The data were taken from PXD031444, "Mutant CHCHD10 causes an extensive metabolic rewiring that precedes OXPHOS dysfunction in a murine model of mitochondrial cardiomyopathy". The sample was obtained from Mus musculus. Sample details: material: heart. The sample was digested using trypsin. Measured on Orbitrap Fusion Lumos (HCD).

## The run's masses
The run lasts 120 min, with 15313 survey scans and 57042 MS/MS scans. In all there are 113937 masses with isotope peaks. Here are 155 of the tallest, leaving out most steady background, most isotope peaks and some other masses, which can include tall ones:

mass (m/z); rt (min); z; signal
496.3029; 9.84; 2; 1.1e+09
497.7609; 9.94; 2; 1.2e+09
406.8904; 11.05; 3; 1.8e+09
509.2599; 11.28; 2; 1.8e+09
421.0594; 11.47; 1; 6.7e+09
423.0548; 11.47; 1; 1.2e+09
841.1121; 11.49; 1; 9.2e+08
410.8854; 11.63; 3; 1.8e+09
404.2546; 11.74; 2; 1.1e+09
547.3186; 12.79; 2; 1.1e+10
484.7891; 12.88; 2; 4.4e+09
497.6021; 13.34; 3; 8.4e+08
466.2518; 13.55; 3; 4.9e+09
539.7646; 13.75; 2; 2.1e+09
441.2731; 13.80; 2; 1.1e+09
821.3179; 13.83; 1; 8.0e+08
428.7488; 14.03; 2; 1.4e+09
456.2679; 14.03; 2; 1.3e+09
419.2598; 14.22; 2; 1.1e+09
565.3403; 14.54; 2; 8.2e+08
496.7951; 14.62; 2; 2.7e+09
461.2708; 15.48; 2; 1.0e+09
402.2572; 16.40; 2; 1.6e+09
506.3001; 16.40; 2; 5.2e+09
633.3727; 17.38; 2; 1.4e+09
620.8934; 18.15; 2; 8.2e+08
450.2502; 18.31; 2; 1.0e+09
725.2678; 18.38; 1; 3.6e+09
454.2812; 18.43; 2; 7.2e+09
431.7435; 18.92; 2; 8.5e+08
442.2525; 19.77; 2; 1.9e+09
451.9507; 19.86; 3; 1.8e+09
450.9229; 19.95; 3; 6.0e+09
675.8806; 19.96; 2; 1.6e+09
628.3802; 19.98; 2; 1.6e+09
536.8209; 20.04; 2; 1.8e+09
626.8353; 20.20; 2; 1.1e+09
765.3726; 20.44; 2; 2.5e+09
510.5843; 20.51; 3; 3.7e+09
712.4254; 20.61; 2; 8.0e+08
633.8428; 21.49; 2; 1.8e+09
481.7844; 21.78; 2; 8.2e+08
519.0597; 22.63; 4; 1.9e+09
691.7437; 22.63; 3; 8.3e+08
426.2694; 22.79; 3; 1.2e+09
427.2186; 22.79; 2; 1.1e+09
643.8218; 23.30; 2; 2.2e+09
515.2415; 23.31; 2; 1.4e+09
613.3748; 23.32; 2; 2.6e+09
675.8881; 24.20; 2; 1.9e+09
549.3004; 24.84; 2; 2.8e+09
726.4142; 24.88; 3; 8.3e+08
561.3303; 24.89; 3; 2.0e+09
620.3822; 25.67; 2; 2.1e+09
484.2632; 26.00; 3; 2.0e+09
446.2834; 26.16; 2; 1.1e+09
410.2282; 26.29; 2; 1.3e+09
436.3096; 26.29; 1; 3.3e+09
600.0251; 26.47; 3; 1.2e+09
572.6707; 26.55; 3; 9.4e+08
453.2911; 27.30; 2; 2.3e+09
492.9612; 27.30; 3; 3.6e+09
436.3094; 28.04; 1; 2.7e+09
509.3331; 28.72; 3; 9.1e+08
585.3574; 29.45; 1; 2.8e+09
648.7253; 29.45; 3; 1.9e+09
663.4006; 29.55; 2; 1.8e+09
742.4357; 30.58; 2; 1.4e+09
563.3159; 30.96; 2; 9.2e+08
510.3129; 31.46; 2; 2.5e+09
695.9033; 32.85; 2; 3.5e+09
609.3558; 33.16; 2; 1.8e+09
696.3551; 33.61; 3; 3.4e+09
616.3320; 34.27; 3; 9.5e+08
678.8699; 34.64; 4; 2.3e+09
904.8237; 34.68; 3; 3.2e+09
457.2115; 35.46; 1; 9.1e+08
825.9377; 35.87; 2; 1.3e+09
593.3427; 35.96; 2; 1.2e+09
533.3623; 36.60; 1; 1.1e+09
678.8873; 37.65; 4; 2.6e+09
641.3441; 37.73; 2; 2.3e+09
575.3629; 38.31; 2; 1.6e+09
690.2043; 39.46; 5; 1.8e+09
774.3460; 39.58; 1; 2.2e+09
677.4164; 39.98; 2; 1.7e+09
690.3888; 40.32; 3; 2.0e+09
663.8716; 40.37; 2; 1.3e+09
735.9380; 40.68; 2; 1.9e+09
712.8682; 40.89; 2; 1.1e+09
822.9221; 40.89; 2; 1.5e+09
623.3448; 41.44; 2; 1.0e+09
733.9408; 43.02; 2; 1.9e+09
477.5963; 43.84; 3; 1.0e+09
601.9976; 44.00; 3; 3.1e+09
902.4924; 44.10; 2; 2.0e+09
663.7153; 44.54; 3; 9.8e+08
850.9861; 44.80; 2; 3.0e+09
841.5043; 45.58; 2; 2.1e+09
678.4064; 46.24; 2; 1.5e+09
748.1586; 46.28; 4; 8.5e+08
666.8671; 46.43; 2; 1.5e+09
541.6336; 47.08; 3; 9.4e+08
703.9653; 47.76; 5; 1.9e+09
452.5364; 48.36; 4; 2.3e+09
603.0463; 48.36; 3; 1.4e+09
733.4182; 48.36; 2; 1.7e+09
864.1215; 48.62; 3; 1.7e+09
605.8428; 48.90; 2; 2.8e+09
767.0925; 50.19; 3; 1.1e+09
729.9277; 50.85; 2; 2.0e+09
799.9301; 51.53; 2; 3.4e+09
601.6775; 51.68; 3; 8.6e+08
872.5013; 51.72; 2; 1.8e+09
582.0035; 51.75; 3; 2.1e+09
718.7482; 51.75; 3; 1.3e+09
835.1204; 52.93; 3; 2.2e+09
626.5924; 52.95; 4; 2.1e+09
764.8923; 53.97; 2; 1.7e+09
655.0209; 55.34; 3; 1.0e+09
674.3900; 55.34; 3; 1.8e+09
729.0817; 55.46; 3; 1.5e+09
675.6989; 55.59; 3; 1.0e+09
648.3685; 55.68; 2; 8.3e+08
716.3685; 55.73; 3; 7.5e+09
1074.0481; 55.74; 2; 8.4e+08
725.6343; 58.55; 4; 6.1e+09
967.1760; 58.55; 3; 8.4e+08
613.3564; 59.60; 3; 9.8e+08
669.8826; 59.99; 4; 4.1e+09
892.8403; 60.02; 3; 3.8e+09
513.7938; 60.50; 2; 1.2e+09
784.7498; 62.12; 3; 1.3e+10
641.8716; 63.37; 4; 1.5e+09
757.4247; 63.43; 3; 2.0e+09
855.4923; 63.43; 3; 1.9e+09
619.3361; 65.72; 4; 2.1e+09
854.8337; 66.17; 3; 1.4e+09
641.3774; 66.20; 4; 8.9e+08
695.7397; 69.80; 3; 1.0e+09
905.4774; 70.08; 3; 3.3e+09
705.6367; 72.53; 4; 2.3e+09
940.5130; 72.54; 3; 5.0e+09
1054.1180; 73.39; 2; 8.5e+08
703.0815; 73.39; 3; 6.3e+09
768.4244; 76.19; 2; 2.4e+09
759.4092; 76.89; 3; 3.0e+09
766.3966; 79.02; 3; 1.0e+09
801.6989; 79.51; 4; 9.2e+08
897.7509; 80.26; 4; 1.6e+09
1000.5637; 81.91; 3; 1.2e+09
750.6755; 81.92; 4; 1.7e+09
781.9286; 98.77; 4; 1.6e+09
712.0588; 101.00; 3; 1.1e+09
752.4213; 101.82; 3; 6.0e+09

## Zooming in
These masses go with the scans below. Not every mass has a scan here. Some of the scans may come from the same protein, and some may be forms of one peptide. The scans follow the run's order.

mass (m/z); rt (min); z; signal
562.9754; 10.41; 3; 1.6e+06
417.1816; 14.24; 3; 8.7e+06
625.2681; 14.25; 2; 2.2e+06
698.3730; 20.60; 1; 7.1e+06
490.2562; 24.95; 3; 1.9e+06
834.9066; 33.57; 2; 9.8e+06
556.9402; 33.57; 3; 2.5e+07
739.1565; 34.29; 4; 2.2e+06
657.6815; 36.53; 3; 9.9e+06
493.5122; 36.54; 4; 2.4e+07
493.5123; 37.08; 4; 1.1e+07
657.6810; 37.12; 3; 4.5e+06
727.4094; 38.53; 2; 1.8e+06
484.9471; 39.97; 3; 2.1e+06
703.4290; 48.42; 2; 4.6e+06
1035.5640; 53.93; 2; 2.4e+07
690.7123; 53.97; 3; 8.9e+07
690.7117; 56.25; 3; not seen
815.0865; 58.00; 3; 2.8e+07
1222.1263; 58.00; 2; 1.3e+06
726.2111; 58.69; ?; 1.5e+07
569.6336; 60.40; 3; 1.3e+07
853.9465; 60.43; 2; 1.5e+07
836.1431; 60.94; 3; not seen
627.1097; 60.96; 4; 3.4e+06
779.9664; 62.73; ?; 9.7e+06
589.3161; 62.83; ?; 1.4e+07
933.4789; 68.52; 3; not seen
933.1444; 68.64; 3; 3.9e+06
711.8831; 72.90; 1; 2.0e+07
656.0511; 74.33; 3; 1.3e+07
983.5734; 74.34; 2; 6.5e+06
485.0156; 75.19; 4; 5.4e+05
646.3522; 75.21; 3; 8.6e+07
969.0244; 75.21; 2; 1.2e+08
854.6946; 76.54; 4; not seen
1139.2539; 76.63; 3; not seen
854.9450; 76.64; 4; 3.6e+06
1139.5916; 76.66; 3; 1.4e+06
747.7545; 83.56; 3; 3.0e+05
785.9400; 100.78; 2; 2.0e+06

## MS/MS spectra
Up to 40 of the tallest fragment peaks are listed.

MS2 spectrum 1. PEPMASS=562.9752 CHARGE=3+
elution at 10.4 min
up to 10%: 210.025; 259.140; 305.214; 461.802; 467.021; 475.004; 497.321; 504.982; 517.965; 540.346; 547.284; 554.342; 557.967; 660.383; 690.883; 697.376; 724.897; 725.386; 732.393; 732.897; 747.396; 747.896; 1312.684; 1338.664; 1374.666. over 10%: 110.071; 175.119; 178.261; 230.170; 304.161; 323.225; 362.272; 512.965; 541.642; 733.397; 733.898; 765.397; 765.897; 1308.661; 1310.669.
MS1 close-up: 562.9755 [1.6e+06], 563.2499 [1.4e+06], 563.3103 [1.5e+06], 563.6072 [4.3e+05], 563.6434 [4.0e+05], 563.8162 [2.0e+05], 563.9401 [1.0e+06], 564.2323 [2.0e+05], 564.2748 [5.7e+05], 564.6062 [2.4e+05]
Leading candidate: [TMTpro]-GK[TMTpro]QANM[Oxidation]EER [90%]
From: Gelsolin (Gsn, P13020)
Fragment ions: parent-CH4SO 3+ (541.642), y1 (175.119), y2 (304.161), y8-NH3 (1308.661), b8-H2O 2+ (747.896), b5 2+ (554.342), whole tag (305.214), b3 2+ (461.802), b4 2+ (497.321)

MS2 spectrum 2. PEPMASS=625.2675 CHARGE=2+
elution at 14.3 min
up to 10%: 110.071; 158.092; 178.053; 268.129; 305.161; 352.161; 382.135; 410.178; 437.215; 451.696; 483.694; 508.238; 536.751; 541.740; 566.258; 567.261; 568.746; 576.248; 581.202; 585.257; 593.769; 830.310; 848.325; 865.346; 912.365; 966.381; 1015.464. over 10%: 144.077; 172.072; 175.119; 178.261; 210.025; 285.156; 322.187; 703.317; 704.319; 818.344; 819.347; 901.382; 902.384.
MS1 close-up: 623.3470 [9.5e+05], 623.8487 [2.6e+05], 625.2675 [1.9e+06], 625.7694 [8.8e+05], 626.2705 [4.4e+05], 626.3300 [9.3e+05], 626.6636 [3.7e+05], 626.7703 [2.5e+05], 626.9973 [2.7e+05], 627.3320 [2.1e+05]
Leading candidate: NGLM[Oxidation]DHEDFR [99%]
From: Alpha-actinin-2 (Actn2, Q9JI91)
Fragment ions: y2 (322.187), b2 (172.072), y5 (703.317), y1 (175.119), b3 (285.156), y7-CH4SO (901.382), a2 (144.077), y6 (818.344), imm H (110.071), y5 2+ (352.161), y4 (566.258), y2-NH3 (305.161), y3 (437.215), DHE internal (382.135), b3-NH3 (268.129), y1-NH3 (158.092)

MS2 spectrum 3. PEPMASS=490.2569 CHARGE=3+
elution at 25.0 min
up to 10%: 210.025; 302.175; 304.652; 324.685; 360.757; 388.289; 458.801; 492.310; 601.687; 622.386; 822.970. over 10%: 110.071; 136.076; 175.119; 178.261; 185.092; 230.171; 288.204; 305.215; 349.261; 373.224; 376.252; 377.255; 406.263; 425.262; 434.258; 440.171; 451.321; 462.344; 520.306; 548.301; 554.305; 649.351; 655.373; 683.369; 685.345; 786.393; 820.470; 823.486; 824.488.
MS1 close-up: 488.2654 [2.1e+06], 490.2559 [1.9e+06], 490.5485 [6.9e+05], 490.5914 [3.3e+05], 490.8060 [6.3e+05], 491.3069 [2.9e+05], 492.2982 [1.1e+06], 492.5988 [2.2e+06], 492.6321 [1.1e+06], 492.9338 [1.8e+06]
Leading candidate: [TMTpro]-TNYTMEHIR [50%]; alternatively [TMTpro]-TNYTMEHLR [50%]
The I/L forms fit the peaks equally well.
From: Alpha-actinin-2 (Actn2, Q9JI91) (or a close relative)
Fragment ions for the leading candidate: imm Y (136.076), b2 (520.306), y5 (685.345), y1 (175.119), y4 (554.305), whole tag (305.215), y3 (425.262), y6 (786.393), b1 (406.263), b3 (683.369), y2 (288.204), a3 (655.373), imm H (110.071), a2 (492.310)

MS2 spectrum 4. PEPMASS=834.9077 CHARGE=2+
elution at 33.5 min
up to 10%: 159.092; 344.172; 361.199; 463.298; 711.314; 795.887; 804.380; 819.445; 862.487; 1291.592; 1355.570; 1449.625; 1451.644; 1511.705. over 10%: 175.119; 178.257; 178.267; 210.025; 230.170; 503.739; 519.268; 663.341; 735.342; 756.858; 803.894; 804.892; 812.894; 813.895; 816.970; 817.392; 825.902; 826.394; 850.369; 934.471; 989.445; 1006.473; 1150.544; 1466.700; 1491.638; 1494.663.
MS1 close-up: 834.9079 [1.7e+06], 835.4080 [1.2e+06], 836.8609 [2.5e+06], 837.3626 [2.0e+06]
Leading candidate: [TMTpro]-WGDRDSEGTWR [99%]
From: Eukaryotic translation initiation factor 3 subunit A (Eif3a, P23116)
Fragment ions: parent-NH3 2+ (826.394), parent-H2O 2+ (825.902), y6 (735.342), y1 (175.119), y4 (519.268), b5 (934.471), b3 (663.341), y7 (850.369), b7 (1150.544), y8 2+ (503.739), y8 (1006.473), y8-NH3 (989.445), a1 (463.298), y2-NH3 (344.172), imm W (159.092), b9-NH3 (1291.592), y2 (361.199), b4 (819.445)

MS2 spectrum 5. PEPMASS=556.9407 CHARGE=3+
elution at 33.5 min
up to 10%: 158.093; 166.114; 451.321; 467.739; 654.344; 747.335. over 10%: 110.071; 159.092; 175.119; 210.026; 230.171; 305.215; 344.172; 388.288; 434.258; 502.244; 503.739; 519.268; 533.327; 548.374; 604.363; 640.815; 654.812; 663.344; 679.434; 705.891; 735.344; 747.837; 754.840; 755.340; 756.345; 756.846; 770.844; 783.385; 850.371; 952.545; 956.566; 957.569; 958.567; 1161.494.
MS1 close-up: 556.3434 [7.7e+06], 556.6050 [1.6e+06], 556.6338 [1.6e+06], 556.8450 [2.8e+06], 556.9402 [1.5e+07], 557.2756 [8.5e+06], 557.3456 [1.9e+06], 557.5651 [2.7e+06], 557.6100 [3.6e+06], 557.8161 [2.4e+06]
Same neutral mass as scan 4, at another charge and at about the same time. Shared peaks include scan 4's b3, y1, y4, y6, y7 and y8 2+.
Leading candidate: [TMTpro]-WGDRDSEGTWR [99%]
From: Eukaryotic translation initiation factor 3 subunit A (Eif3a, P23116)
Fragment ions: y1 (175.119), imm W (159.092), y8 2+ (503.739), y4 (519.268), y6 (735.344), y7 (850.371), y10-NH3 (1161.494), b3 (663.344), b9 2+ (654.812), whole tag (305.215), y4-NH3 (502.244), y2-NH3 (344.172), y1-NH3 (158.093), b5 2+ (467.739)

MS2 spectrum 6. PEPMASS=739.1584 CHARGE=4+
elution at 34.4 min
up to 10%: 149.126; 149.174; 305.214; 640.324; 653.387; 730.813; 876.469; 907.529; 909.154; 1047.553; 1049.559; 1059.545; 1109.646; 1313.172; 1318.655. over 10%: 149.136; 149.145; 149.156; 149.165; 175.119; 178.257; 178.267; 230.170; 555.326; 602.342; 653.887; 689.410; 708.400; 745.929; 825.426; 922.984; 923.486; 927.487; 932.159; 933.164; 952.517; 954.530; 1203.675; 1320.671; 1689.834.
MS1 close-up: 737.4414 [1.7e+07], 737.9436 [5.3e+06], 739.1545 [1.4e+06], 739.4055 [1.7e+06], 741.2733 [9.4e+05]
Leading candidate: [TMTpro]-QK[TMTpro]EDPVANMEPAQGENK[TMTpro]R [90%]
From: Dynein axonemal assembly factor 10 (Dnaaf10, Q8BGF3)
Fragment ions: b4 2+ (555.326), y8 2+ (602.342), y8 (1203.675), y14 2+ (922.984), y1 (175.119), b8 2+ (745.929), b6 2+ isotope (653.887), b4 (1109.646), b6 2+ (653.387), y5 (907.529), whole tag (305.214)

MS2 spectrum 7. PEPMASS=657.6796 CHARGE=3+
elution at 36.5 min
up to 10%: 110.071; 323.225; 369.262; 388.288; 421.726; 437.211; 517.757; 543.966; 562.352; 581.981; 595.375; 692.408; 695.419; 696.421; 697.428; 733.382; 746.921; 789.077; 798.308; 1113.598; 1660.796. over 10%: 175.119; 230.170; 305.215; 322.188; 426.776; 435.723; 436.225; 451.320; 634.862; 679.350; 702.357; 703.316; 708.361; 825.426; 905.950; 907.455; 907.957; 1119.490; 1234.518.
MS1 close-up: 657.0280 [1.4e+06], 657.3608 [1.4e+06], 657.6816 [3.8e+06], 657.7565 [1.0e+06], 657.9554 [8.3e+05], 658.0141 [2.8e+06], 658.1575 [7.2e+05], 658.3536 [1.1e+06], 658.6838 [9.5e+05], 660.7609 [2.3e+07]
Compared with scan 2, this peptide measures about 721.50 Da heavier. Recurring here: scan 2's y1, y2, y3 and y5.
Leading candidate: [TMTpro]-K[TMTpro]N[Deamidated]GLMDHEDFR [99%]
From: Alpha-actinin-2 (Actn2, Q9JI91)
Fragment ions: y2 (322.188), y5 (703.316), y9 (1119.490), b2 2+ (426.776), b9 2+ (825.426), b6 2+ (634.862), y1 (175.119), y10 (1234.518), whole tag (305.215), imm H (110.071), y3 (437.211), b1 2+ (369.262)

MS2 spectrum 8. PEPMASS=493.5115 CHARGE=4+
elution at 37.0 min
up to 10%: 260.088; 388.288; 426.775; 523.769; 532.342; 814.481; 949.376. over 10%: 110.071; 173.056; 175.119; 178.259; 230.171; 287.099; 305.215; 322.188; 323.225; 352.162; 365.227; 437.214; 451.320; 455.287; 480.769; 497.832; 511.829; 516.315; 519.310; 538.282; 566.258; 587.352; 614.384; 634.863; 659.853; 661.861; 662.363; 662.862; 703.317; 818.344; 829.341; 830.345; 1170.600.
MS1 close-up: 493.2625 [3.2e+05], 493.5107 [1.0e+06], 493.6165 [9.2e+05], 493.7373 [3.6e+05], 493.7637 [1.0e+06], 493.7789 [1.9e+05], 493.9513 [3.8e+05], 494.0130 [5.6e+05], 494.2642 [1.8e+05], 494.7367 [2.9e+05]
The same neutral mass as scan 7, at another charge. Recurring here: that scan's b2 2+, b6 2+, y1, y2, y3 and y5.
Leading candidate: [TMTpro]-K[TMTpro]N[Deamidated]GLMDHEDFR [99%]
From: Alpha-actinin-2 (Actn2, Q9JI91)
Fragment ions: y2 (322.188), imm H (110.071), b6 2+ (634.863), b4 2+ (511.829), y5 (703.317), b3 2+ (455.287), y4 (566.258), y1 (175.119), y6 (818.344), whole tag (305.215), N[Deamidated]G internal (173.056), y5 2+ (352.162), y3 (437.214), y7 (949.376), b2 2+ (426.775)

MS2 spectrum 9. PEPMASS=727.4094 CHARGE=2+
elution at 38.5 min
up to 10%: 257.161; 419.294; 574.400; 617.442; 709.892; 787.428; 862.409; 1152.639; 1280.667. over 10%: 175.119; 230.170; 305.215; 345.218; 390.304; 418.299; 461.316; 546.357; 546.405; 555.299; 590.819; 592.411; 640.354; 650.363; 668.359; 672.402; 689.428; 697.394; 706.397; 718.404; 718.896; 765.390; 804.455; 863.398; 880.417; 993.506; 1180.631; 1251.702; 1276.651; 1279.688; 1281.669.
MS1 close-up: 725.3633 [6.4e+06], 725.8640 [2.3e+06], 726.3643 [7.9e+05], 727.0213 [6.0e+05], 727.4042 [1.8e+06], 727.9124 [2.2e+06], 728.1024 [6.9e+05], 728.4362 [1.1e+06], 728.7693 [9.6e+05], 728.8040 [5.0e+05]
Leading candidate: [TMTpro]-RLN[Deamidated]DFASAVR [99%]
From: Cytochrome c oxidase subunit 5A, mitochondrial (Cox5a, P12787)
Fragment ions: y7 (765.390), parent-NH3 2+ (718.896), b3 (689.428), y6 (650.363), y1 (175.119), parent-H2O 2+ (718.404), b4 (804.455), y8 (880.417), b1 (461.316), a9 (1251.702), whole tag (305.215), b9 (1279.688), y8-NH3 (863.398), b8 2+ (590.819), b9 2+ (640.354), y9 (993.506), b3-NH3 (672.402), a2 (546.405), b7 2+ (555.299), b8 (1180.631), b2 (574.400), b4-NH3 (787.428), y8-H2O (862.409), a8 (1152.639), y2-NH3 (257.161)

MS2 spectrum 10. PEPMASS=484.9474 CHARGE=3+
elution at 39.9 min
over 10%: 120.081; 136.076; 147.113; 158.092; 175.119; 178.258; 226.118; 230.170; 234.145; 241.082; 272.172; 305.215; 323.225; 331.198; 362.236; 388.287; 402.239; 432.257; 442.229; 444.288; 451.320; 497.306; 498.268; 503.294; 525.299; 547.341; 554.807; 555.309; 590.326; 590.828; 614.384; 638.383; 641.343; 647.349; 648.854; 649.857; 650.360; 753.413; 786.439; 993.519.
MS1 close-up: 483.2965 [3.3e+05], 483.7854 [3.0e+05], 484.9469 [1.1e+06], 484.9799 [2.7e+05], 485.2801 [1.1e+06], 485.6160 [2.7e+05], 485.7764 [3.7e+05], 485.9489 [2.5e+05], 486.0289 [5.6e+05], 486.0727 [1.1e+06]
Relative to scan 9, this peptide measures about 0.98 Da lighter. Recurring here: scan 9's y1 and y6. Moved by the same mass, divided by the ion's charge: scan 9's b7 2+ to 554.807, b8 2+ to 590.326.
Leading candidate: [TMTpro]-RLNDFASAVR [99%]
From: Cytochrome c oxidase subunit 5A, mitochondrial (Cox5a, P12787)
Fragment ions: y6 (650.360), y1 (175.119), b4 2+ (402.239), y5 (503.294), imm F (120.081), whole tag (305.215), b8 2+ isotope (590.828), b8 2+ (590.326), y4 (432.257), b4-NH3 (786.439), b7 2+ (554.807), y1-NH3 (158.092)

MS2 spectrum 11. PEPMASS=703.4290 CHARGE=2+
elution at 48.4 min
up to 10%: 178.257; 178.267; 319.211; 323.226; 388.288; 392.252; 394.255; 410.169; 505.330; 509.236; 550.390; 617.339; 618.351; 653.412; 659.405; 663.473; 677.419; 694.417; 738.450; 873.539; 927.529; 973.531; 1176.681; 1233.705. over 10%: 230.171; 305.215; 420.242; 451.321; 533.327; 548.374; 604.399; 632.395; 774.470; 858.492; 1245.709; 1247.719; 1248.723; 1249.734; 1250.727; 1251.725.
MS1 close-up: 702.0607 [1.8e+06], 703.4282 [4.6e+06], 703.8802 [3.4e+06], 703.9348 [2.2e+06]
Leading candidate: [TMTpro]-DLVPEPK[TMTpro] [99%]
From: Cytochrome c oxidase subunit 5A, mitochondrial (Cox5a, P12787)
Fragment ions: y2 (548.374), y4 (774.470), b3 (632.395), b2 (533.327), b1 (420.242), a3 (604.399), y1 (451.321), b5 (858.492), whole tag (305.215), a2 (505.330), y5 (873.539), a1 (392.252), y3 (677.419), y3-H2O (659.405)

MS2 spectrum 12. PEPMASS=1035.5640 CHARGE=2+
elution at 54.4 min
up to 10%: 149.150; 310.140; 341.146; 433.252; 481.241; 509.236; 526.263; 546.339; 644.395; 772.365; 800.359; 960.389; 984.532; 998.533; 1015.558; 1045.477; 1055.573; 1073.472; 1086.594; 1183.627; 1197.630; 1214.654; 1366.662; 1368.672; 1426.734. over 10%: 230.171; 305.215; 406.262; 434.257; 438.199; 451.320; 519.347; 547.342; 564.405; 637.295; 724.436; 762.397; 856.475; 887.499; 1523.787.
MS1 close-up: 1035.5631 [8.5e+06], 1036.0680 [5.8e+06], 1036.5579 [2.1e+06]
Leading candidate: [TMTpro]-ELPPDQAQYC[Carbamidomethyl]IK[TMTpro] [99%]
From: Alpha-actinin-2 (Actn2, Q9JI91)
Fragment ions: b1 (434.257), b2 (547.342), y1 (451.320), y10 2+ (762.397), y10 (1523.787), y3 (724.436), y4 (887.499), a2 (519.347), a1 (406.262), b5 (856.475), PPDQAQ internal (637.295), y2 (564.405), PPDQ internal (438.199), whole tag (305.215), y5 (1015.558), PPDQA internal (509.236), b3 (644.395), y6 (1086.594), y7 (1214.654), y9 (1426.734), b6 (984.532), PPD internal (310.140), b7 (1055.573), y5-NH3 (998.533), b8 (1183.627), PDQ internal (341.146), y7-NH3 (1197.630)

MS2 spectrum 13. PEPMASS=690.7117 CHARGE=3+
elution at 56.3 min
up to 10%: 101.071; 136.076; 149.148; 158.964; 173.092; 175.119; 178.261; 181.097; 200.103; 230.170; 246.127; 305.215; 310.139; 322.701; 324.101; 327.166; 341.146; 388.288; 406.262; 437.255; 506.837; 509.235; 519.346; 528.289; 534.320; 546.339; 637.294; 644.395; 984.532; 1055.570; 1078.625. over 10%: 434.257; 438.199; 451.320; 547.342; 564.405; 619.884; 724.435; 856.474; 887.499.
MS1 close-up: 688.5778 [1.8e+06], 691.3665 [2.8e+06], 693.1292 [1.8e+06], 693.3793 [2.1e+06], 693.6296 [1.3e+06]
The same neutral mass as scan 12, at another charge, but 2 min later. Shared peaks include that scan's b3, b5, b6, b7, y1, y2, y3 and y4.
Leading candidate: [TMTpro]-ELPPDQAQYC[Carbamidomethyl]IK[TMTpro] [99%]
From: Alpha-actinin-2 (Actn2, Q9JI91)
Fragment ions: b2 (547.342), y1 (451.320), b1 (434.257), y2 (564.405), y3 (724.435), b5 (856.474), PPDQ internal (438.199), y4 (887.499), b3 (644.395), whole tag (305.215), PPD internal (310.139), imm Y (136.076), PPDQAQ internal (637.294), b6 (984.532), b7 (1055.570), a2 (519.346), imm Q (101.071), PDQ internal (341.146), PPDQA internal (509.235), QA internal (200.103), YC[Carbamidomethyl] internal (324.101), a1 (406.262)

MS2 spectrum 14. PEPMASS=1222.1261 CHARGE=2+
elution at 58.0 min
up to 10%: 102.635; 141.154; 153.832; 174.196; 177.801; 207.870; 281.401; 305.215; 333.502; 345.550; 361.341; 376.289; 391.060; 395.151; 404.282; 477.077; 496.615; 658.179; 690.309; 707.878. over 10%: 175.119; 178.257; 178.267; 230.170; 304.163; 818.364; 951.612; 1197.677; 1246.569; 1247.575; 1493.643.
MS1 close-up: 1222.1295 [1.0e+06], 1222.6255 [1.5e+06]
Leading candidate: [TMTpro]-VK[TMTpro]DMDLWEQQEEER [99%]
From: Eukaryotic translation initiation factor 3 subunit A (Eif3a, P23116)
Fragment ions: y9 isotope (1247.575), y9 (1246.569), y1 (175.119), y6 (818.364), b3 (951.612), y2 (304.163), b5 (1197.677), b1 (404.282), whole tag (305.215), y5 (690.309), a1 (376.289)

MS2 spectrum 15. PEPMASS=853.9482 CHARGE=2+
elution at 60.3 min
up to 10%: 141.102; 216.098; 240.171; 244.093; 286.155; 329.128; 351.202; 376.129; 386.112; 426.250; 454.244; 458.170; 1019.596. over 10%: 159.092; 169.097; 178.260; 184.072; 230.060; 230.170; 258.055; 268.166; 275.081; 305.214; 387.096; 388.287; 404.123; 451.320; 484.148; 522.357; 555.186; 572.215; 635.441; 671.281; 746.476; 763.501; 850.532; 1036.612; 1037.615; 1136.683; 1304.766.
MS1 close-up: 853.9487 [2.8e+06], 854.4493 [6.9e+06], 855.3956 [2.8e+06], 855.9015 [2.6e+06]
Leading candidate: C[Carbamidomethyl]NEPAVWSQLAK[TMTpro] [99%]
From: Clathrin heavy chain 1 (Cltc, Q68FD5)
Fragment ions: y1 (451.320), y2 (522.357), b2 (275.081), b3 (404.123), y5 (850.532), y3 (635.441), PA internal (169.097), y6 isotope (1037.615), y6 (1036.612), PAV internal (268.166), b2-NH3 (258.055), y4 (763.501), b3-NH3 (387.096), b5 (572.215), b5-NH3 (555.186), y4-NH3 (746.476), imm W (159.092), whole tag (305.214), b4-NH3 (484.148), b6 (671.281), PA-CO internal (141.102), PAVW internal (454.244), b3-H2O (386.112), NE internal (244.093), VW internal (286.155), SQ internal (216.098), a3 (376.129)

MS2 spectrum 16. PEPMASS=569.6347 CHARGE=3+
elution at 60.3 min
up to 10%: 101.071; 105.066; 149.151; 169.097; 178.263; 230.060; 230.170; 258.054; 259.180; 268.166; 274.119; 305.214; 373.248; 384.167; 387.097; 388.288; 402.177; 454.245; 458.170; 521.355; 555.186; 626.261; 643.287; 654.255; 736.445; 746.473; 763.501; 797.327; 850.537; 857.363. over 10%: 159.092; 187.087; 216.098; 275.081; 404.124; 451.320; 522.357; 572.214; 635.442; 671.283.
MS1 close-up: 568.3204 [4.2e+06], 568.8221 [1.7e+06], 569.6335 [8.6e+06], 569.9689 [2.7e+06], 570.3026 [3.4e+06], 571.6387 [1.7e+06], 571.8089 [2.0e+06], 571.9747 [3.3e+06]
The same neutral mass as scan 15, at another charge and at about the same time. The peaks in common include that scan's b3, b5, b6, y1, y2, y3, y4 and y5.
Leading candidate: C[Carbamidomethyl]NEPAVWSQLAK[TMTpro] [99%]
From: Clathrin heavy chain 1 (Cltc, Q68FD5)
Fragment ions: y2 (522.357), y1 (451.320), imm W (159.092), b6 (671.283), y3 (635.442), b3 (404.124), b5 (572.214), SQ internal (216.098), b2 (275.081), PAV internal (268.166), b6-NH3 (654.255), PA internal (169.097), b7 (857.363), whole tag (305.214), imm Q (101.071), a6 (643.287), y4-NH3 (746.473), b5-NH3 (555.186), PAVW internal (454.245), y5 (850.537), b2-NH3 (258.054), y4 (763.501), WS internal (274.119), WSQ internal (402.177), b3-NH3 (387.097), WSQ-H2O internal (384.167)

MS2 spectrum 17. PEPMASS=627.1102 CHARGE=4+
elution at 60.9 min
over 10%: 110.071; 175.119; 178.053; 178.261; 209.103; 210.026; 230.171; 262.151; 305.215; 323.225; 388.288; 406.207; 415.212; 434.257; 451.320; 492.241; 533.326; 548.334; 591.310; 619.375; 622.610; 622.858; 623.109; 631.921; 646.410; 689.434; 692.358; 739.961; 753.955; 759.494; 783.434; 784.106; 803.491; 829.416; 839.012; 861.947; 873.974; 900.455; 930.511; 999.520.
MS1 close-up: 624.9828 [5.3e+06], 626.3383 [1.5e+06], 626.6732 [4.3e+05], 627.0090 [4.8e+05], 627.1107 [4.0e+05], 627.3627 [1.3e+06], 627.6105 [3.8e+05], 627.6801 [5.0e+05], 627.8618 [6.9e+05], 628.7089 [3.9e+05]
Leading candidate: [TMTpro]-EVIIAK[TMTpro]DEVAHTVTESR [99%]
From: RAC-beta serine/threonine-protein kinase (Akt2, Q60823)
Fragment ions: y6 (692.358), b3 (646.410), b8 2+ (753.955), imm H (110.071), b2 (533.326), y2 (262.151), b10 2+ (839.012), y5 (591.310), y7 (829.416), b7 2+ (689.434), y8 (900.455), b9 2+ (803.491), parent-NH3 4+ isotope (623.109), parent-NH3 4+ (622.858), b4 (759.494), y7-H2O 2+ (406.207), y7 2+ (415.212), b1 (434.257), y4 (492.241), y1 (175.119), whole tag (305.215), parent-H2O 4+ (622.610), y13 2+ (873.974), b6 2+ (631.921), AK[TMTpro]D internal (619.375), y14 2+ (930.511), AH internal (209.103), K[TMTpro]D internal (548.334), y9 (999.520)

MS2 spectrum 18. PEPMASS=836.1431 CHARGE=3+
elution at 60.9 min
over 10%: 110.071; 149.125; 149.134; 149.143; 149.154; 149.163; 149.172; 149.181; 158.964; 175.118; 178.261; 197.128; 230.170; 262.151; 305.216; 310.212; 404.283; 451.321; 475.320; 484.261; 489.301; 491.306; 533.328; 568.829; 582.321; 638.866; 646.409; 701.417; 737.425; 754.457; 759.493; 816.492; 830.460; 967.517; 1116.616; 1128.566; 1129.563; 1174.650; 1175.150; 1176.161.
Leading candidate: [TMTpro]-EVIIAK[TMTpro]DEVAHTVTESR selected as M+1 [65%]
From: RAC-beta serine/threonine-protein kinase (Akt2, Q60823), if the peptide is right
Fragment ions: imm H (110.071), y2 (262.151), whole tag (305.216), b4 (759.493), y10 isotope (1129.563), b2 (533.328), y10 (1128.566), b3 (646.409), y1 (175.118)

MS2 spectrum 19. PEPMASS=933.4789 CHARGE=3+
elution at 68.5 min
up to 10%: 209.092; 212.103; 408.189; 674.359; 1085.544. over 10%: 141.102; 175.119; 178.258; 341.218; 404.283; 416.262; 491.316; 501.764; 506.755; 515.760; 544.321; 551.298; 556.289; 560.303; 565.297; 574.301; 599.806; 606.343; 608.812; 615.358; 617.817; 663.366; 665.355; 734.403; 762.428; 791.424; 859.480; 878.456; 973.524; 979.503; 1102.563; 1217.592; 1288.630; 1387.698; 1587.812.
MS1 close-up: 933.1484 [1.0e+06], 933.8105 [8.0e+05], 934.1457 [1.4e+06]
Leading candidate: [TMTpro]-VSN[Deamidated]GAGSM[Oxidation]SVSLVADENPFAQGALR [90%]
From: Gelsolin (Gsn, P13020)
Fragment ions: y12 (1288.630), y8 (859.480), b6 (791.424), y10 (1102.563), b3 (606.343), y11 (1217.592), y9 (973.524), y13 (1387.698), y15 (1587.812), b5 (734.403), b1 (404.283), b4 (663.366), y4 (416.262), y6 (615.358), y1 (175.119), b2 (491.316), b7 (878.456), y7 (762.428), y5 (544.321), NP internal (212.103), y10-NH3 (1085.544)

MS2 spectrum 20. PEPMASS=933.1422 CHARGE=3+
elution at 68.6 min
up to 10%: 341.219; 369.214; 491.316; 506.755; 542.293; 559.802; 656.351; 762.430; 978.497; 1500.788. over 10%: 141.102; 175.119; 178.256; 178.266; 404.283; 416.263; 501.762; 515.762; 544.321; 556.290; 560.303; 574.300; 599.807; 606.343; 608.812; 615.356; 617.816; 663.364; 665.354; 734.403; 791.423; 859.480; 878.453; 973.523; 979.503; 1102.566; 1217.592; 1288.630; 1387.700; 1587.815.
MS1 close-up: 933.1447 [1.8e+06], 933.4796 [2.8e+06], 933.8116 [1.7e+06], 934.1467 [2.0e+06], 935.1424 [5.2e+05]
Against scan 19, the neutral mass is about 1.01 Da lighter. Recurring here: scan 19's y7, y8, y9, y10, y11, y12, y13 and y15.
Leading candidate: [TMTpro]-VSNGAGSM[Oxidation]SVSLVADENPFAQGALR [99%]
From: Gelsolin (Gsn, P13020)
Fragment ions: y12 (1288.630), y8 (859.480), y10 (1102.566), y11 (1217.592), y13 (1387.700), y15 (1587.815), y9 (973.523), b1 (404.283), y6 (615.356), y17-H2O 2+ (878.453), y1 (175.119), y4 (416.263), y5 (544.321), y14 (1500.788), b2 (491.316), y7 (762.430)

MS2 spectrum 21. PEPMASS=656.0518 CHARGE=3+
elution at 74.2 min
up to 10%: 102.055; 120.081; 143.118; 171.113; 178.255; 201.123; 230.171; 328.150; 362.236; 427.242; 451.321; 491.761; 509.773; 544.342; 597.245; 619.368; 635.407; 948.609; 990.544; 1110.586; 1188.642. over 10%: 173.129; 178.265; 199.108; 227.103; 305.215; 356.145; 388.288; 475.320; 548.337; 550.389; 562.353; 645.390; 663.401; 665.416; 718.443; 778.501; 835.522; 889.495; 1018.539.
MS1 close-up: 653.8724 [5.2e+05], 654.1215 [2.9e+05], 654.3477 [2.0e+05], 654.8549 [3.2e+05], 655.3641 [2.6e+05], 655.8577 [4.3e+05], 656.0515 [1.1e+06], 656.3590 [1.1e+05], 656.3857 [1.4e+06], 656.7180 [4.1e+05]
Leading candidate: [TMTpro]-GISTPEELGLDK[TMTpro]V [99%]
From: Cytochrome c oxidase subunit 5A, mitochondrial (Cox5a, P12787)
Fragment ions: b4 (663.401), y3 (665.416), PEE internal (356.145), b7 (1018.539), b4-H2O (645.390), y5 (835.522), y2 (550.389), PE internal (227.103), b6 (889.495), b3 (562.353), b2 (475.320), whole tag (305.215), IS-CO internal (173.129), GLDK[TMTpro] internal (718.443), DK[TMTpro] internal (548.337), y4 (778.501), TP internal (199.108), a4 (635.407), b9 (1188.642), b3-H2O (544.342), b1 (362.236), imm E (102.055), LG-CO internal (143.118), y6 (948.609), TPE internal (328.150), LG internal (171.113), IS internal (201.123), a7 (990.544)

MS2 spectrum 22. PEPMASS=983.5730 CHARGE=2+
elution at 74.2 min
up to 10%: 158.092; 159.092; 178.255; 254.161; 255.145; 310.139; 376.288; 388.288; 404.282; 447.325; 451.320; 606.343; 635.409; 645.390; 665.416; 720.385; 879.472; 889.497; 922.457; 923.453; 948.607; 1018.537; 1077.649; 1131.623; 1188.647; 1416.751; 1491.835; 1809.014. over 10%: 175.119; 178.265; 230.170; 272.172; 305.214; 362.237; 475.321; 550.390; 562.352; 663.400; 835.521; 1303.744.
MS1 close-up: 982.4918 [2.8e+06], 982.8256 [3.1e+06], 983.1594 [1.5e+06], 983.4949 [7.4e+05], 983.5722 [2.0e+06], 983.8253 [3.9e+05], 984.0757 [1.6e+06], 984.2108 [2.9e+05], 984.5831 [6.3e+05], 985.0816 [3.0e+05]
Same neutral mass as scan 21, in a different charge state and at about the same time. The peaks in common include scan 21's b4, b6, b7, b9, y2, y3, y5 and y6.
Leading candidate: [TMTpro]-GISTPEELGLDK[TMTpro]V [99%]
From: Cytochrome c oxidase subunit 5A, mitochondrial (Cox5a, P12787)
Fragment ions: b4 (663.400), y2 (550.390), y9 (1303.744), b2 (475.321), b3 (562.352), y5 (835.521), whole tag (305.214), b1 (362.237), b7 (1018.537), y6 (948.607), b4-H2O (645.390), a4 (635.409), a2 (447.325), b11 (1416.751), b8 (1131.623), y3 (665.416), b6 (889.497), y7 (1077.649), b9 (1188.647), y11 (1491.835)

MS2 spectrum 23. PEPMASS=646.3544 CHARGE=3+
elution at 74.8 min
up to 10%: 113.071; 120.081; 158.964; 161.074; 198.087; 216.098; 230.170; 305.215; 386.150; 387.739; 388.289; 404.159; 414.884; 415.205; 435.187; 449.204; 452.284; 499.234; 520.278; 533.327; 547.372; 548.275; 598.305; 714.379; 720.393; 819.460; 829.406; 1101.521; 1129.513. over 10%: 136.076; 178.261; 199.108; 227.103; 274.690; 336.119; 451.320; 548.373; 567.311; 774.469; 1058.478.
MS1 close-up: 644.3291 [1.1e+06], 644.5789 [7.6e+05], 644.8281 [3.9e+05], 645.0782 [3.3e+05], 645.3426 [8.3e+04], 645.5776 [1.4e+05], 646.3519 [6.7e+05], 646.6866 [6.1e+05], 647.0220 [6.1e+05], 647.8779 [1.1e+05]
Against scan 11, this peptide measures about 531.20 Da heavier. Recurring here: that scan's y1, y2 and y4.
Leading candidate: GMNTLVGYDLVPEPK[TMTpro] [70%]
From: Cytochrome c oxidase subunit 5A, mitochondrial (Cox5a, P12787), if the peptide is right
Fragment ions: y2 (548.373), y4 (774.469), imm Y (136.076), y2 2+ (274.690), PE internal (227.103), PE-CO internal (199.108), y1 (451.320), GYD internal (336.119), whole tag (305.215), y4 2+ (387.739), NT internal (216.098), b5-H2O (499.234), b4 (404.159), GYDL internal (449.204), b4-H2O (386.150), VGYD internal (435.187), b6-H2O (598.305), a2 (161.074), NT-H2O internal (198.087)

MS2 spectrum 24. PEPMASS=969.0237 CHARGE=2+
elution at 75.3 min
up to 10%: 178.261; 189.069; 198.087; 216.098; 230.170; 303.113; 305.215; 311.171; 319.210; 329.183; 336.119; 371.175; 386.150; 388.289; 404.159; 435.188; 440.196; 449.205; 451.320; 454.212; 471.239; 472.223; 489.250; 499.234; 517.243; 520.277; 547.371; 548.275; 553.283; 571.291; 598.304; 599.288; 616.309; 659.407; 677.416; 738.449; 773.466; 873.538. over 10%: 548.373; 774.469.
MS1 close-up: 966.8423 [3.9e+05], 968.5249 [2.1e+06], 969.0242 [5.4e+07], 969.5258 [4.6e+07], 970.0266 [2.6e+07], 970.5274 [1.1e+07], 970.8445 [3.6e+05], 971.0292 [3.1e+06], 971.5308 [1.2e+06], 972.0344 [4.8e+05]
Relative to scan 11, the neutral mass is about 531.19 Da heavier. Shared peaks include scan 11's y1, y2, y3, y4 and y5.
Leading candidate: GMNTLVGYDLVPEPK[TMTpro] [99%]
From: Cytochrome c oxidase subunit 5A, mitochondrial (Cox5a, P12787)
Fragment ions: y2 (548.373), y4 (774.469), b4-H2O (386.150), y5 (873.538), b4 (404.159), GYD internal (336.119), b5-H2O (499.234), y1 (451.320), NT internal (216.098), NT-H2O internal (198.087), y3-H2O (659.407), y3 (677.416), b6-H2O (598.304), b3 (303.113), b5 (517.243), whole tag (305.215), a5 (489.250), GYDL internal (449.205), b6-NH3 (599.288), NTL internal (329.183), NTL-H2O internal (311.171), b2 (189.069), VGYD internal (435.188), b6 (616.309)

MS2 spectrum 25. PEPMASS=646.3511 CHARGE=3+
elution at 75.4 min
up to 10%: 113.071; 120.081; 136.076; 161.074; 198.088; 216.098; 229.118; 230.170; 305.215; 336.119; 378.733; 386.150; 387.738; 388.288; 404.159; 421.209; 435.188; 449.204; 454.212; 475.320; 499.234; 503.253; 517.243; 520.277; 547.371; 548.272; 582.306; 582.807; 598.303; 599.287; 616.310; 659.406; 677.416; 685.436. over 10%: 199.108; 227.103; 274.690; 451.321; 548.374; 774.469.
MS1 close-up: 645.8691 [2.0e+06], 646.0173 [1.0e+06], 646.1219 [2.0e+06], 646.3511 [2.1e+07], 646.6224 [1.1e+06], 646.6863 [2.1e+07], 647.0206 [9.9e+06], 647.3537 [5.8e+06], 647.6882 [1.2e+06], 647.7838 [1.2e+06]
The same neutral mass as scan 24, at another charge and at about the same time. The peaks in common include that scan's b4, b5, b6, y1, y2, y3 and y4.
Leading candidate: GMNTLVGYDLVPEPK[TMTpro] [99%]
From: Cytochrome c oxidase subunit 5A, mitochondrial (Cox5a, P12787)
Fragment ions: y2 (548.374), y4 (774.469), y2 2+ (274.690), PE internal (227.103), PE-CO internal (199.108), y1 (451.321), GYD internal (336.119), b5-H2O (499.234), y4 2+ (387.738), y3-H2O (659.406), b4-H2O (386.150), VGYD internal (435.188), b4 (404.159), b6-H2O (598.303), GYDL internal (449.204), NT internal (216.098), y3 (677.416), NT-H2O internal (198.088), b5 (517.243), b6-NH3 (599.287), whole tag (305.215), a2 (161.074), b6 (616.310), imm Y (136.076), DL internal (229.118), y4-H2O 2+ (378.733)

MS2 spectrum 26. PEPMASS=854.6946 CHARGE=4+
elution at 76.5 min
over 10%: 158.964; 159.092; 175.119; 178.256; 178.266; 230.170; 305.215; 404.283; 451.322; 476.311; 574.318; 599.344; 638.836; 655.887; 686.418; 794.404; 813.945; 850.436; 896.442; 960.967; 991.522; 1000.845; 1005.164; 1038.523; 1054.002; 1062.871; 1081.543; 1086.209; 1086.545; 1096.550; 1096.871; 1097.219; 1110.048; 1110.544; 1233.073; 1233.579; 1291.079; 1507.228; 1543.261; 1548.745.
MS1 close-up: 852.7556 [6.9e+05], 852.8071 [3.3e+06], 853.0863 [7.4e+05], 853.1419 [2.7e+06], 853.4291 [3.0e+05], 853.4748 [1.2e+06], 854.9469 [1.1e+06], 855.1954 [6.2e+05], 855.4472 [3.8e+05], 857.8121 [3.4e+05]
Leading candidate: [TMTpro]-VK[TMTpro]DMDLWEQQEEERITTMQLER [90%]
From: Eukaryotic translation initiation factor 3 subunit A (Eif3a, P23116)
Fragment ions: y17 2+ isotope (1110.544), y1 (175.119), b5 2+ (599.344), y19 2+ isotope (1233.579), y17 2+ (1110.048), b3 2+ (476.311), y19 2+ (1233.073), y9 2+ (574.318), b6 2+ (655.887), y8 (991.522), K[TMTpro]DMD internal (794.404), y10 2+ (638.836), b1 (404.283), whole tag (305.215), imm W (159.092), parent-NH3 4+ (850.436)

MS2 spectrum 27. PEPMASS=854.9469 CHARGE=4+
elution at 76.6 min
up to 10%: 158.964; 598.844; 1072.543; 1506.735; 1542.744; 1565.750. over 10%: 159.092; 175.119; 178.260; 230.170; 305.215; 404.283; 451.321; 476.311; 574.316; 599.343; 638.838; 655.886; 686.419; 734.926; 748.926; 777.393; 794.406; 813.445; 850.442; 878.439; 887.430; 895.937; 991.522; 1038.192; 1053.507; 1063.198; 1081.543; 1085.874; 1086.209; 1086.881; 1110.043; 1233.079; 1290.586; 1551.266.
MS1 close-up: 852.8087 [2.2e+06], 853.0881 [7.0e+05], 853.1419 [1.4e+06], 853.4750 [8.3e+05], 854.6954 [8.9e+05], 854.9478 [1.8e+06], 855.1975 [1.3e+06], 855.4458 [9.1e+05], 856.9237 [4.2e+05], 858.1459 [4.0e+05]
Leading candidate: [TMTpro]-VK[TMTpro]DMDLWEQQEEERITTMQLER selected as M+1 [99%]
From: Eukaryotic translation initiation factor 3 subunit A (Eif3a, P23116)
Fragment ions: y1 (175.119), b5 2+ (599.343), y17 2+ (1110.043), y19 2+ (1233.079), b6 2+ (655.886), y10 2+ (638.838), b3 2+ (476.311), b8 2+ (813.445), y14 2+ (895.937), y8 (991.522), y7 (878.439), y16 2+ (1053.507), K[TMTpro]DMD internal (794.406), imm W (159.092), y14-NH3 2+ (887.430), b7 2+ (748.926), y6 (777.393), y20 2+ (1290.586), y9 2+ (574.316), parent-NH3 4+ (850.442), whole tag (305.215), b1 (404.283), y21 2+ (1506.735)

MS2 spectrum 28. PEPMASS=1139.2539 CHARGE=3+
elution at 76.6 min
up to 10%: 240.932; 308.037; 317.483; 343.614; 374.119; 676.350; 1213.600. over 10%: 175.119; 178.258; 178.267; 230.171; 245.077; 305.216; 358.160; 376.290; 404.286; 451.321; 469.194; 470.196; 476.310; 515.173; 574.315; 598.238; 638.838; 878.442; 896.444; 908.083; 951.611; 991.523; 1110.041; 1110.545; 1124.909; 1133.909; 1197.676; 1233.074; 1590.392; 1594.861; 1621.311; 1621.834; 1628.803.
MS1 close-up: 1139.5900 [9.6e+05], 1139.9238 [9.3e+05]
The same neutral mass as scan 26, in a different charge state and at about the same time. The peaks in common include that scan's b1, b3 2+, y1, y8, y9 2+, y10 2+, y17 2+ and y19 2+.
Leading candidate: [TMTpro]-VK[TMTpro]DMDLWEQQEEERITTMQLER [90%]
From: Eukaryotic translation initiation factor 3 subunit A (Eif3a, P23116)
Fragment ions: y17 2+ isotope (1110.545), y1 (175.119), y17 2+ (1110.041), y19 2+ (1233.074), y10 2+ (638.838), b21 2+ (1621.311), y9 2+ (574.315), b3 (951.611), y8 (991.523), y7 (878.442), b5 (1197.676), b1 (404.286), a1 (376.290), whole tag (305.216), b3 2+ (476.310), y5 (676.350)

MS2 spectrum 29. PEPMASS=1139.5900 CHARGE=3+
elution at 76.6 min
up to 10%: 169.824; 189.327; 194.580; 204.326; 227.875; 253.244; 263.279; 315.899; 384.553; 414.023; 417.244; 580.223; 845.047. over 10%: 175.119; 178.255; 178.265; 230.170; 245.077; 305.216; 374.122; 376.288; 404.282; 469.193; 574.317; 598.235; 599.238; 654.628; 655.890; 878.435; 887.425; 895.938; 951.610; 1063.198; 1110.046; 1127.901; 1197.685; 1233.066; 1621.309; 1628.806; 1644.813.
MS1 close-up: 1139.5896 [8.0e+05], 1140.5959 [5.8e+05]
Leading candidate: [TMTpro]-VK[TMTpro]DMDLWEQQEEERITTMQLER selected as M+1 [90%]
From: Eukaryotic translation initiation factor 3 subunit A (Eif3a, P23116)
Fragment ions: y17 2+ (1110.046), y1 (175.119), y19 2+ (1233.066), b21 2+ (1621.309), b5 (1197.685), y13-H2O (1644.813), y9 2+ (574.317), b3 (951.610), b6 2+ (655.890), a1 (376.288), b1 (404.282), whole tag (305.216), y14 2+ (895.938), y7 (878.435), y14-NH3 2+ (887.425), y3 (417.244)

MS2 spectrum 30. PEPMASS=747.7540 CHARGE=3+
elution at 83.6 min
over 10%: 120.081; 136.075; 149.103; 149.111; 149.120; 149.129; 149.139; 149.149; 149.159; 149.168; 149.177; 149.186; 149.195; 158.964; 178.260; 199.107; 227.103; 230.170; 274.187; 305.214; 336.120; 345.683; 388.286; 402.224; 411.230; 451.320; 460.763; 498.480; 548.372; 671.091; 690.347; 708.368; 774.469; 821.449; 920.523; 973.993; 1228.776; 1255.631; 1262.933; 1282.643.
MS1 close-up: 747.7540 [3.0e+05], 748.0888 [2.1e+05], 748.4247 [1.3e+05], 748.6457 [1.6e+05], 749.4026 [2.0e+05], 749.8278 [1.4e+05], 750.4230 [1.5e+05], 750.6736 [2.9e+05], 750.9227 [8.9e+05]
Against scan 24, this peptide measures about 304.21 Da heavier. Recurring here: scan 24's y1, y2 and y4. Shifted by that mass: that scan's b4 to 708.368, b5 to 821.449, b6 to 920.523.
Leading candidate: [TMTpro]-GMNTLVGYDLVPEPK[TMTpro] [99%]
From: Cytochrome c oxidase subunit 5A, mitochondrial (Cox5a, P12787)
Fragment ions: y2 (548.372), y4 (774.469), y1 (451.320), b4 (708.368), b5 (821.449), b9 (1255.631), imm Y (136.075), whole tag (305.214), b6 (920.523), GYD internal (336.120)

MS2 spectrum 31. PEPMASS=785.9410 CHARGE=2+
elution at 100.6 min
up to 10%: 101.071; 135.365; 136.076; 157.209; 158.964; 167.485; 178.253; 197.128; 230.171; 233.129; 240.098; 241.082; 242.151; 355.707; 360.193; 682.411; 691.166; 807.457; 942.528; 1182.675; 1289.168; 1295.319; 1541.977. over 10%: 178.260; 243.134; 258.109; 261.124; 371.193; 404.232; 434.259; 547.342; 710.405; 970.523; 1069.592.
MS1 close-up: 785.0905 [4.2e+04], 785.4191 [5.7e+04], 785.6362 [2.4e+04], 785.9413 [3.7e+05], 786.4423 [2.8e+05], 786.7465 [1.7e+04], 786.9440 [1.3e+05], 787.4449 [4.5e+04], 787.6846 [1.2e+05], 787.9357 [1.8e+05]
Leading candidate: [TMTpro]-EIYPYVIQEL [99%]
From: Cytochrome c oxidase subunit 5A, mitochondrial (Cox5a, P12787)
Fragment ions: b3 (710.405), b5 (970.523), b2 (547.342), b6 (1069.592), b1 (434.259), y3-H2O (371.193), QE internal (258.109), y2-H2O (243.134), YP internal (261.124), YP-CO internal (233.129), IQ internal (242.151), a5 (942.528), b7 (1182.675), QE-H2O internal (240.098), a3 (682.411), imm Y (136.076), b4 (807.457), PYV internal (360.193), imm Q (101.071)

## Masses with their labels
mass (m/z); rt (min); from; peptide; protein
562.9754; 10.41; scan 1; [TMTpro]-GK[TMTpro]QANM[Oxidation]EER; Gsn
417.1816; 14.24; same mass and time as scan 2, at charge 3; NGLM[Oxidation]DHEDFR; Actn2
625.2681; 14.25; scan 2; NGLM[Oxidation]DHEDFR; Actn2
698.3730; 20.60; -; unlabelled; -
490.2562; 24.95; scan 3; [TMTpro]-TNYTMEHIR (I or L uncertain); Actn2 (or a close relative)
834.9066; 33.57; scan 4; [TMTpro]-WGDRDSEGTWR; Eif3a
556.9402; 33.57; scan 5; [TMTpro]-WGDRDSEGTWR; Eif3a
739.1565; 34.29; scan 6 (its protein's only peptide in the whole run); [TMTpro]-QK[TMTpro]EDPVANMEPAQGENK[TMTpro]R; Dnaaf10 (rests on one peptide)
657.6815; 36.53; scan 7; [TMTpro]-K[TMTpro]N[Deamidated]GLMDHEDFR; Actn2
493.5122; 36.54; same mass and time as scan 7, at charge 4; [TMTpro]-K[TMTpro]N[Deamidated]GLMDHEDFR; Actn2
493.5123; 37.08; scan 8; [TMTpro]-K[TMTpro]N[Deamidated]GLMDHEDFR; Actn2
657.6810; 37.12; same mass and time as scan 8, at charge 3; [TMTpro]-K[TMTpro]N[Deamidated]GLMDHEDFR; Actn2
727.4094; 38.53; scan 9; [TMTpro]-RLN[Deamidated]DFASAVR; Cox5a
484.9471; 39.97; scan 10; [TMTpro]-RLNDFASAVR; Cox5a
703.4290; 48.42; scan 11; [TMTpro]-DLVPEPK[TMTpro]; Cox5a
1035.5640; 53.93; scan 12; [TMTpro]-ELPPDQAQYC[Carbamidomethyl]IK[TMTpro]; Actn2
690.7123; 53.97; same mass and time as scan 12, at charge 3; [TMTpro]-ELPPDQAQYC[Carbamidomethyl]IK[TMTpro]; Actn2
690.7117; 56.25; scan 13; [TMTpro]-ELPPDQAQYC[Carbamidomethyl]IK[TMTpro]; Actn2
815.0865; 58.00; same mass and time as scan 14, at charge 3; [TMTpro]-VK[TMTpro]DMDLWEQQEEER; Eif3a
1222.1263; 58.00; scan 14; [TMTpro]-VK[TMTpro]DMDLWEQQEEER; Eif3a
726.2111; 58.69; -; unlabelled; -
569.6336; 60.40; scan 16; C[Carbamidomethyl]NEPAVWSQLAK[TMTpro]; Cltc
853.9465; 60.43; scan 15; C[Carbamidomethyl]NEPAVWSQLAK[TMTpro]; Cltc
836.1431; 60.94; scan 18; [TMTpro]-EVIIAK[TMTpro]DEVAHTVTESR selected as M+1 (uncertain); Akt2, if the peptide is right
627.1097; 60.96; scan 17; [TMTpro]-EVIIAK[TMTpro]DEVAHTVTESR; Akt2
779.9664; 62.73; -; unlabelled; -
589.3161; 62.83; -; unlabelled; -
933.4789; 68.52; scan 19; [TMTpro]-VSN[Deamidated]GAGSM[Oxidation]SVSLVADENPFAQGALR; Gsn
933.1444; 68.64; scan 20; [TMTpro]-VSNGAGSM[Oxidation]SVSLVADENPFAQGALR; Gsn
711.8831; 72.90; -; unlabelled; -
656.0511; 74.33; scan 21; [TMTpro]-GISTPEELGLDK[TMTpro]V; Cox5a
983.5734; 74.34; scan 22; [TMTpro]-GISTPEELGLDK[TMTpro]V; Cox5a
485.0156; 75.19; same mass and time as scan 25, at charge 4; GMNTLVGYDLVPEPK[TMTpro]; Cox5a
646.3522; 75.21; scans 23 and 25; GMNTLVGYDLVPEPK[TMTpro]; Cox5a
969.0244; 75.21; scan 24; GMNTLVGYDLVPEPK[TMTpro]; Cox5a
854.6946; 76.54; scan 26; [TMTpro]-VK[TMTpro]DMDLWEQQEEERITTMQLER; Eif3a
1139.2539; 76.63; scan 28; [TMTpro]-VK[TMTpro]DMDLWEQQEEERITTMQLER; Eif3a
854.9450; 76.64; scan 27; [TMTpro]-VK[TMTpro]DMDLWEQQEEERITTMQLER selected as M+1; Eif3a
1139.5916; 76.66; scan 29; [TMTpro]-VK[TMTpro]DMDLWEQQEEERITTMQLER selected as M+1; Eif3a
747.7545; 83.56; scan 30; [TMTpro]-GMNTLVGYDLVPEPK[TMTpro]; Cox5a
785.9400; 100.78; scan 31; [TMTpro]-EIYPYVIQEL; Cox5a

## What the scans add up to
- Scans 1, 19 and 20: 2 peptides of Gelsolin (Gsn, P13020). These scans cover residues 301-325 and 345-353 of its 780 residues.
- Scans 2, 3, 7, 8, 12 and 13: 4 peptides of Alpha-actinin-2 (Actn2, Q9JI91). These scans cover residues 713-721, 769-779 and 853-864 of its 894 residues. 1 of the peptides could also come from a close relative.
- Scans 4, 5, 14, 26, 27, 28 and 29: 3 peptides of Eukaryotic translation initiation factor 3 subunit A (Eif3a, P23116). These scans cover residues 719-740 and 890-900 of its 1344 residues.
- Scans 9, 10, 11, 21, 22, 24, 25, 30 and 31: 5 peptides of Cytochrome c oxidase subunit 5A, mitochondrial (Cox5a, P12787). These scans cover residues 69-83, 94-103, 117-126 and 134-146 of its 146 residues. Scan 23 may belong here too.